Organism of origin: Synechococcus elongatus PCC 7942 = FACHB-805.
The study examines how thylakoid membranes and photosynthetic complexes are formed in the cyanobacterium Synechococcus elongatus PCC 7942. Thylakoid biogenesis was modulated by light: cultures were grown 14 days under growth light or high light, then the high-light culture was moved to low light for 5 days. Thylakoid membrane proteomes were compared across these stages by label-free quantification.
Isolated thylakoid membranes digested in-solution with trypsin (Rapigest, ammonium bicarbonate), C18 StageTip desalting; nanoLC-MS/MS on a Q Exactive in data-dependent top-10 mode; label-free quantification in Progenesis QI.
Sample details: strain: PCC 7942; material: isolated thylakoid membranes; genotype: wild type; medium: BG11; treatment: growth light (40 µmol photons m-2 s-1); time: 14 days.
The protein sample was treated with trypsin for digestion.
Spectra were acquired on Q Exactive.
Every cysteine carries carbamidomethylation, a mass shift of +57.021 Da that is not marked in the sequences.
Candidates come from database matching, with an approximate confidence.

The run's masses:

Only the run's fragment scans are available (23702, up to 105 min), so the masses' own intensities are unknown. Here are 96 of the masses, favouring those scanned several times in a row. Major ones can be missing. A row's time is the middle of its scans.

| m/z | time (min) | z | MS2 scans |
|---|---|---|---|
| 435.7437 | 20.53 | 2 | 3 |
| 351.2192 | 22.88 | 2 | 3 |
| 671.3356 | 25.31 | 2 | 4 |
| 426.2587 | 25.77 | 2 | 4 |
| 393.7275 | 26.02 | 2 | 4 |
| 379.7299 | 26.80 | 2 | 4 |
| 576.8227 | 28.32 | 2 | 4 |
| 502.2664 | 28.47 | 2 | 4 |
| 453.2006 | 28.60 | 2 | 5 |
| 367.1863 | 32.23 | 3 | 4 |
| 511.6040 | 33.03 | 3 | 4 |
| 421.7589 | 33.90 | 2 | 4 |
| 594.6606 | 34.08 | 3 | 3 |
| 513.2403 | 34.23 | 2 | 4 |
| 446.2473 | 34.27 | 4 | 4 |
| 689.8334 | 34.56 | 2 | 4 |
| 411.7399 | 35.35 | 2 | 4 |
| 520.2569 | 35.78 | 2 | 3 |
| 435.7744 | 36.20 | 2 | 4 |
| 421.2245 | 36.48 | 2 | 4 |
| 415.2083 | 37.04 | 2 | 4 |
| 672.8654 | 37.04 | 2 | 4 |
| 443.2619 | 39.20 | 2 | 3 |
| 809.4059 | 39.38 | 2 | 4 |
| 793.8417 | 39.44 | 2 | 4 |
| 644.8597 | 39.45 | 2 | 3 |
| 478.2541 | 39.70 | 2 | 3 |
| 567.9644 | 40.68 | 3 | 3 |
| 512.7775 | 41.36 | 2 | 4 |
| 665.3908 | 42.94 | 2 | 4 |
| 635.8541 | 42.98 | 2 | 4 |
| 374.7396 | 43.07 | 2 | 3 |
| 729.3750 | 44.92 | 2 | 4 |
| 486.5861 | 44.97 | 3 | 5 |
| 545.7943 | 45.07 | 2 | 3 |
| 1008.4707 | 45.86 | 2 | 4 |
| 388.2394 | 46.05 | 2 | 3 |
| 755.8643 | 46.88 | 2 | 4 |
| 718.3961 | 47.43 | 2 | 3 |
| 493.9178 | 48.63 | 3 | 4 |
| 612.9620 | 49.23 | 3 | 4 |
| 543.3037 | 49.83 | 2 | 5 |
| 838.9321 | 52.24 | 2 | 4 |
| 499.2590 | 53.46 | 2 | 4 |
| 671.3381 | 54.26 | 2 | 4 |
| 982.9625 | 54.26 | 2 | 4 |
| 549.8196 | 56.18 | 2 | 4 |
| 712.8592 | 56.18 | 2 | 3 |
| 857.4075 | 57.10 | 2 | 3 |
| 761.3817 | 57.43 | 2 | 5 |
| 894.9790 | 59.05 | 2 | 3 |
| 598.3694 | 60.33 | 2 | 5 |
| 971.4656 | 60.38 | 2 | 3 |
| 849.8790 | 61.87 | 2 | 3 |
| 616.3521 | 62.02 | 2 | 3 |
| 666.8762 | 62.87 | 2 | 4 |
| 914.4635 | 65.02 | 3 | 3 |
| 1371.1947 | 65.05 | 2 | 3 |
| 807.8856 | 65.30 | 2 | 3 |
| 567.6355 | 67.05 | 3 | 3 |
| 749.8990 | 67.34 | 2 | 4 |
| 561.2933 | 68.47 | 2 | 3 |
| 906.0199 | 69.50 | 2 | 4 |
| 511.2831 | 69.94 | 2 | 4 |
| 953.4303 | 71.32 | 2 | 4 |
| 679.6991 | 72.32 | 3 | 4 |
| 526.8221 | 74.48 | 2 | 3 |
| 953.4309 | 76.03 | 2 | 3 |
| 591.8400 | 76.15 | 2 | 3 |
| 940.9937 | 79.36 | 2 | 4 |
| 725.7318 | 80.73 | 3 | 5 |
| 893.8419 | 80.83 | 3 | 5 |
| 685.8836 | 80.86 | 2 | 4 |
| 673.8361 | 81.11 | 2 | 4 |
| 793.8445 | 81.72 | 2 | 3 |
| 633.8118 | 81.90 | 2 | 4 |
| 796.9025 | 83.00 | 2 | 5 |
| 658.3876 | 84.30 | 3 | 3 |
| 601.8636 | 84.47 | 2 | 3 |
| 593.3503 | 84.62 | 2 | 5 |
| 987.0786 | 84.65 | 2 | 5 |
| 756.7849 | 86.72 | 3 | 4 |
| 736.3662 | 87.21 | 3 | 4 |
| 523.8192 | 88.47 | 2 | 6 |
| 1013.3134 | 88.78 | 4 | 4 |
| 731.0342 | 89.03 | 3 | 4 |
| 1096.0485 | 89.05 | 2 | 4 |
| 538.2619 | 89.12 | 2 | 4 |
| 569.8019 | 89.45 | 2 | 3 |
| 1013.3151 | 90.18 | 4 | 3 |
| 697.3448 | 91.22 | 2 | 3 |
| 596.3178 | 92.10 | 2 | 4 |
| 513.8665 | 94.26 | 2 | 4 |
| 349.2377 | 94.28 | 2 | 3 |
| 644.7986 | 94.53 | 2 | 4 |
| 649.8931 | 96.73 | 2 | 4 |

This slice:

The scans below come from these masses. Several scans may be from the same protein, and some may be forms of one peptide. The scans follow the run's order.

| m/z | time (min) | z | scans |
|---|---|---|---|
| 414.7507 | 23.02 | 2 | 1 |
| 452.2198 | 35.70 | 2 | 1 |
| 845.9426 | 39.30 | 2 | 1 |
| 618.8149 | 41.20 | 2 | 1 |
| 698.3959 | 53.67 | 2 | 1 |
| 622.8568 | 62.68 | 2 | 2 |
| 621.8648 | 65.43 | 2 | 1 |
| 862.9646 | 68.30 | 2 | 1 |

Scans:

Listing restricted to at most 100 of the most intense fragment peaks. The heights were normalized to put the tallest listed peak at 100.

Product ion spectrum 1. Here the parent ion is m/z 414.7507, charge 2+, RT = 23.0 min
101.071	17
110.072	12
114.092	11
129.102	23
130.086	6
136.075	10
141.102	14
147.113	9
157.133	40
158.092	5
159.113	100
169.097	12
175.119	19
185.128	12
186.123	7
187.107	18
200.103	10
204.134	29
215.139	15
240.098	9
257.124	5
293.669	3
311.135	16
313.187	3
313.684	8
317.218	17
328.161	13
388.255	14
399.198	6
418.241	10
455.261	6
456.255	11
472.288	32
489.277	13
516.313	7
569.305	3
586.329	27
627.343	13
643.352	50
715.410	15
Fragment annotation: y1 +K 147.11, y2 +G 204.13, y3 +L 317.22, y4 +A 388.26, y5 +Q 516.31, y7 +AQ 715.41, b2 +LA 185.13, b3 +Q 313.19, y1-18 129.10, y1-17 130.09, y2-18 186.12, y2-17 187.11, y6-17 627.34, a2 157.13, internal AQQ 328.16, internal AQQA 399.20, imm(Q) 101.07
Peptide: LAQQALGK - 99%

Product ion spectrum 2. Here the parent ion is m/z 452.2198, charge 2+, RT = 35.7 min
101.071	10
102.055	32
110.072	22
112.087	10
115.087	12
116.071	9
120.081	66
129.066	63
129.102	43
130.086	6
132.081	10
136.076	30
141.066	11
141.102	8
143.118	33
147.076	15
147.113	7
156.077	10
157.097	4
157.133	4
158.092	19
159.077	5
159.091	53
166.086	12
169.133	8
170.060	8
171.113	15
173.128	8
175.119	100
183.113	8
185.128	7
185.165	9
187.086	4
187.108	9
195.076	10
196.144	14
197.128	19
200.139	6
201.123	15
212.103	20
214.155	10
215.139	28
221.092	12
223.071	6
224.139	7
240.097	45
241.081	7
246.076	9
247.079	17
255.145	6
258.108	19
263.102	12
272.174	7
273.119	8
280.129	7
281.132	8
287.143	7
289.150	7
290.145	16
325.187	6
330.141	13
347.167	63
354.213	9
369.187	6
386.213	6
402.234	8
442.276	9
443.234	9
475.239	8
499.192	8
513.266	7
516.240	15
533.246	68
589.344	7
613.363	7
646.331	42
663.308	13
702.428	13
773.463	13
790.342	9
Fragment annotation: y1 +R 175.12, y2 +D 290.15, y3 +G 347.17, y4 +W 533.25, y5 +L 646.33, b2 +EQ 258.11, y1-17 158.09, y2-17 273.12, y3-17 330.14, b2-18 240.10, b2-17 241.08, a1 102.06, imm(Q) 101.07, imm(R-17) 112.09, imm(W) 159.09
Peptide: EQLWGDR - 90%

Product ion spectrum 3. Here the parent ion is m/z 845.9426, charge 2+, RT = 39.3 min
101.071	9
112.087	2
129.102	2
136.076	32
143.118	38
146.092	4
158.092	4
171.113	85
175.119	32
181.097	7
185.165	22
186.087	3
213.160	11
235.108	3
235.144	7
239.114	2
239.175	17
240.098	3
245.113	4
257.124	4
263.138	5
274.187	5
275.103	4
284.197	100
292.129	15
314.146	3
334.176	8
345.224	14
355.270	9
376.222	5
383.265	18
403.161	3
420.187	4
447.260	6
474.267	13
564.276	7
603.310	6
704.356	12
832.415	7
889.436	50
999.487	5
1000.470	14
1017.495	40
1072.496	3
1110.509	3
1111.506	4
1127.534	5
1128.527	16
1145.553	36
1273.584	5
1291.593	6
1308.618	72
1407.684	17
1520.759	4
Fragment annotation: y1 +R 175.12, y2 +V 274.19, y3 +A 345.22, y4 +E 474.27, y5 +E 603.31, y6 +T 704.36, y7 +Q 832.42, y8 +G 889.44, y9 +Q 1017.50, y10 +Q 1145.55, y11 +Y 1308.62, y12 +V 1407.68, y13 +L 1520.76, b2 +AV 171.11, b3 +L 284.20, b4 +V 383.27, y1-17 158.09, y9-18 999.49, y9-17 1000.47, y10-18 1127.53, y10-17 1128.53, y10-18^2+ 564.28, y11-17 1291.59, a2 143.12, a4 355.27, internal VL-28 185.17, internal QG 186.09, internal VL 213.16, internal VY-28 235.14, internal QQ 257.12, internal VY 263.14, internal YQ 292.13, internal QQG 314.15, internal LVY 376.22, internal YQQ 420.19, imm(Q) 101.07, imm(R-17) 112.09, imm(Y) 136.08
Peptide: AVLVYQQGQTEEAVR - 99%

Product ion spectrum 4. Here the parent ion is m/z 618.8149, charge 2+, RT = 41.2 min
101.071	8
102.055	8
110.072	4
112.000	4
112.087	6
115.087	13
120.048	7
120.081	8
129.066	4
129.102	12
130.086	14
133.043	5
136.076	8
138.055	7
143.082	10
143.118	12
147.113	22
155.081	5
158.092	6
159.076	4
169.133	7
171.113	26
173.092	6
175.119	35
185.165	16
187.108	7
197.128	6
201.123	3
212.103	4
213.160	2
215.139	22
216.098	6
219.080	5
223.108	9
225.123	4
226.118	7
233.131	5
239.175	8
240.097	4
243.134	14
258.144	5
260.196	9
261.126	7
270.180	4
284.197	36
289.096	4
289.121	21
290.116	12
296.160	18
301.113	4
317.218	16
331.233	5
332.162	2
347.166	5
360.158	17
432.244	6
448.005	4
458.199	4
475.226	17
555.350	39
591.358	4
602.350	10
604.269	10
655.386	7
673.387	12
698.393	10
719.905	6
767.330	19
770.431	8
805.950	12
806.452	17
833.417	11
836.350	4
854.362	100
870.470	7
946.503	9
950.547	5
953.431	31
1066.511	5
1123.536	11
Fragment annotation: y1 +R 175.12, y3 +GD 347.17, y4 +Q 475.23, y5 +E 604.27, y6 +Y 767.33, y7 +S 854.36, y8 +V 953.43, y9 +L 1066.51, y10 +G 1123.54, b2 +LG 171.11, b3 +L 284.20, y1-17 158.09, y4-17 458.20, y7-18 836.35, a2 143.12, internal GLV 270.18, internal QGD 301.11, imm(Q) 101.07, imm(E) 102.06, imm(R-17) 112.09, imm(Y) 136.08
Peptide: LGLVSYEQGDR - 99%

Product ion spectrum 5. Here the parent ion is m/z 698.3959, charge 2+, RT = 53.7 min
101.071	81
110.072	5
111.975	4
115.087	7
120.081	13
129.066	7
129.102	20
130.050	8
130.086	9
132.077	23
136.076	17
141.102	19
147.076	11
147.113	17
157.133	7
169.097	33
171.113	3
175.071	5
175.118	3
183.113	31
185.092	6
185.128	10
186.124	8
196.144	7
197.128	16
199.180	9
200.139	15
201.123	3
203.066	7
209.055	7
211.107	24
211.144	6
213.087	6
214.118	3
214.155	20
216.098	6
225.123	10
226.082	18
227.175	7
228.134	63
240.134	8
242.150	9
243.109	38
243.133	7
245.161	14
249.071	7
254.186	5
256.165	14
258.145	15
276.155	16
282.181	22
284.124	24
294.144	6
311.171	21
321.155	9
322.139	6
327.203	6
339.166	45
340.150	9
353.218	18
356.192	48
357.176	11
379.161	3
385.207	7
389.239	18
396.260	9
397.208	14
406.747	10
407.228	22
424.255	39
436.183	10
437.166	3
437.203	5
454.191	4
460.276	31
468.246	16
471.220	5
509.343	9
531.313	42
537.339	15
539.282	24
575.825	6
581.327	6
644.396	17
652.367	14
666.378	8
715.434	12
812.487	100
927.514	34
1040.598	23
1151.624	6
Fragment annotation: y1 +K 147.11, y2 +E 276.16, y3 +L 389.24, y4 +A 460.28, y5 +A 531.31, y6 +I 644.40, y7 +A 715.43, y8 +P 812.49, y8^2+ 406.75, y9 +D 927.51, y10 +L 1040.60, b2 +LN 228.13, b3 +Q 356.19, y1-18 129.10, y1-17 130.09, y2-18 258.15, y11-17 1151.62, y11-18^2+ 575.83, b2-17 211.11, b3-17 339.17, a2 200.14, internal AIA 256.17, internal PAI 282.18, internal DPA 284.12, internal AIAA 327.20, internal PAIA 353.22, internal QLD 357.18, internal AALE 385.21, internal LDPA 397.21, internal PAIAA 424.26, internal NQLD 471.22, internal PAIAAL 537.34, imm(Q) 101.07
Peptide: LNQLDPAIAALEK - 99%

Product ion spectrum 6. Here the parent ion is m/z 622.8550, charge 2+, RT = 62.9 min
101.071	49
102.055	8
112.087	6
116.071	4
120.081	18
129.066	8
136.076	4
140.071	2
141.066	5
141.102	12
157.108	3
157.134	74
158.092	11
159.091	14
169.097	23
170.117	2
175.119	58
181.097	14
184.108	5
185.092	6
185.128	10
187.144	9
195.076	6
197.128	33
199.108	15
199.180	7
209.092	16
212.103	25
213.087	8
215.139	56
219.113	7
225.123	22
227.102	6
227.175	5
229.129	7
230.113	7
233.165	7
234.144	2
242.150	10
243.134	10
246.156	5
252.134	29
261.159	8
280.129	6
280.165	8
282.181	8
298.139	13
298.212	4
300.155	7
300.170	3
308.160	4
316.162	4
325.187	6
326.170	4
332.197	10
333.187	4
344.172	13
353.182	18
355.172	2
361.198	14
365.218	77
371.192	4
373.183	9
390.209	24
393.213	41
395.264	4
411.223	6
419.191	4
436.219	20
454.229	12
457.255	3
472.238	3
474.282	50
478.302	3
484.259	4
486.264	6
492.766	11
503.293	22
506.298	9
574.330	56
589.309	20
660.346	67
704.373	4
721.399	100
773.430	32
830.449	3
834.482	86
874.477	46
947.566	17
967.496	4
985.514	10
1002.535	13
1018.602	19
Fragment annotation: y1 +R 175.12, y2 +A 246.16, y3 +S 333.19, y4 +G 390.21, y5 +L 503.29, y6 +A 574.33, y7 +F 721.40, y8 +L 834.48, y9 +I 947.57, y9^2+ 474.28, y10 +A 1018.60, b2 +EP 227.10, b3 +A 298.14, b4 +I 411.22, y1-18 157.11, y1-17 158.09, y2-17 229.13, y3-17 316.16, y4-17 373.18, y5-17 486.26, y7-17 704.37, b2-18 209.09, b3-18 280.13, b4-18 393.21, b5-18 506.30, a1 102.06, a2 199.11, internal PA-28 141.10, internal AI-28 157.13, internal PA 169.10, internal AI 185.13, internal IL-28 199.18, internal FA 219.11, internal IL 227.18, internal LF-28 233.17, internal ALG 242.15, internal LF 261.16, internal PAI 282.18, internal AIL 298.21, internal LFA 332.20, internal PAIL 395.26, imm(R-17) 112.09, imm(F) 120.08
Peptide: EPAILFALGSAR - 99%

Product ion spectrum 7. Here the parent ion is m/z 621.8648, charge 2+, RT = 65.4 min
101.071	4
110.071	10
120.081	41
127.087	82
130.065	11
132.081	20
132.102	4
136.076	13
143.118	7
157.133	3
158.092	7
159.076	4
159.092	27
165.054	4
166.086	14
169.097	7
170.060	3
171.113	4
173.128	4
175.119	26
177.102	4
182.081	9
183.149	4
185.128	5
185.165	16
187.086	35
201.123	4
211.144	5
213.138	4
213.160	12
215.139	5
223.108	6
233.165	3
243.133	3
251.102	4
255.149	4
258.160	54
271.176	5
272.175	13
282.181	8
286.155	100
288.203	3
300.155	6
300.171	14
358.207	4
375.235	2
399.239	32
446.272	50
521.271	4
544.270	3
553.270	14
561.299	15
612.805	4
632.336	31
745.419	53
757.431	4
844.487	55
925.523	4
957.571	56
Fragment annotation: y1 +R 175.12, y2 +L 288.20, y3 +S 375.24, y4 +A 446.27, y5 +D 561.30, y6 +A 632.34, y7 +L 745.42, y8 +V 844.49, y9 +L 957.57, b2 +VW 286.16, b3 +L 399.24, y1-17 158.09, y2-17 271.18, y3-17 358.21, y5-17 544.27, a2 258.16, internal LA-28 157.13, internal AS 159.08, internal SL-28 173.13, internal LA 185.13, internal LV-28 185.17, internal SL 201.12, internal LV 213.16, internal WL-28 272.18, internal LAD 300.16, internal WL 300.17, imm(W) 159.09
Peptide: VWLVLADASLR - 99%

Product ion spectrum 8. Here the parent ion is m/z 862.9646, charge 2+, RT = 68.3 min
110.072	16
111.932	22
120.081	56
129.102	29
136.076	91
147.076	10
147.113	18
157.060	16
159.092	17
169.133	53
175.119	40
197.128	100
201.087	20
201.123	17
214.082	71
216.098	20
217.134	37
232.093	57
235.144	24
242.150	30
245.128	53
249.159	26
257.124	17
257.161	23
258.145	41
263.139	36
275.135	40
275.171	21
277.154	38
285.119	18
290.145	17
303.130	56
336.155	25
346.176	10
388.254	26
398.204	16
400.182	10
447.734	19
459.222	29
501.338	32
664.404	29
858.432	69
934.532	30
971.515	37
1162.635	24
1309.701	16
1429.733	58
Fragment annotation: y1 +K 147.11, y2 +Q 275.17, y3 +I 388.25, y4 +L 501.34, y5 +Y 664.40, y8 +GNV 934.53, y10 +DL 1162.64, y11 +F 1309.70, b3 +SSG 232.09, b4 +A 303.13, y1-18 129.10, y2-18 257.16, y2-17 258.15, b2-18 157.06, b3-18 214.08, b4-18 285.12, b5-18 398.20, a2 147.08, a4 275.14, internal SGA 216.10, internal VY-28 235.14, internal IQ 242.15, internal YL-28 249.16, internal VY 263.14, internal YL 277.15, internal DLGN 400.18, imm(F) 120.08, imm(Y) 136.08
Peptide: SSGALFDLGNVYLIQK - 99%

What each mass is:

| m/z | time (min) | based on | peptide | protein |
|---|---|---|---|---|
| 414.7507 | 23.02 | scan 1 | LAQQALGK | TPR repeat (Q31QV6) |
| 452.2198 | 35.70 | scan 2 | EQLWGDR | TPR repeat (Q31QV6) |
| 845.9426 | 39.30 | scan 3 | AVLVYQQGQTEEAVR | TPR repeat (Q31QV6) |
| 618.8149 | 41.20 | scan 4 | LGLVSYEQGDR | TPR repeat (Q31QV6) |
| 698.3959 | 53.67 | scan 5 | LNQLDPAIAALEK | TPR repeat (Q31QV6) |
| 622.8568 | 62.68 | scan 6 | EPAILFALGSAR | TPR repeat (Q31QV6) |
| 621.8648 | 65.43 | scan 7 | VWLVLADASLR | TPR repeat (Q31QV6) |
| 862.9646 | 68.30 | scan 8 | SSGALFDLGNVYLIQK | TPR repeat (Q31QV6) |

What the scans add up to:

- Scans 1, 2, 3, 4, 5, 6, 7 and 8: 8 peptides of TPR repeat (Synpcc7942_0531, Q31QV6). These scans cover residues 78-101, 109-120, 143-158, 184-194, 219-241 and 253-259 of its 287 residues.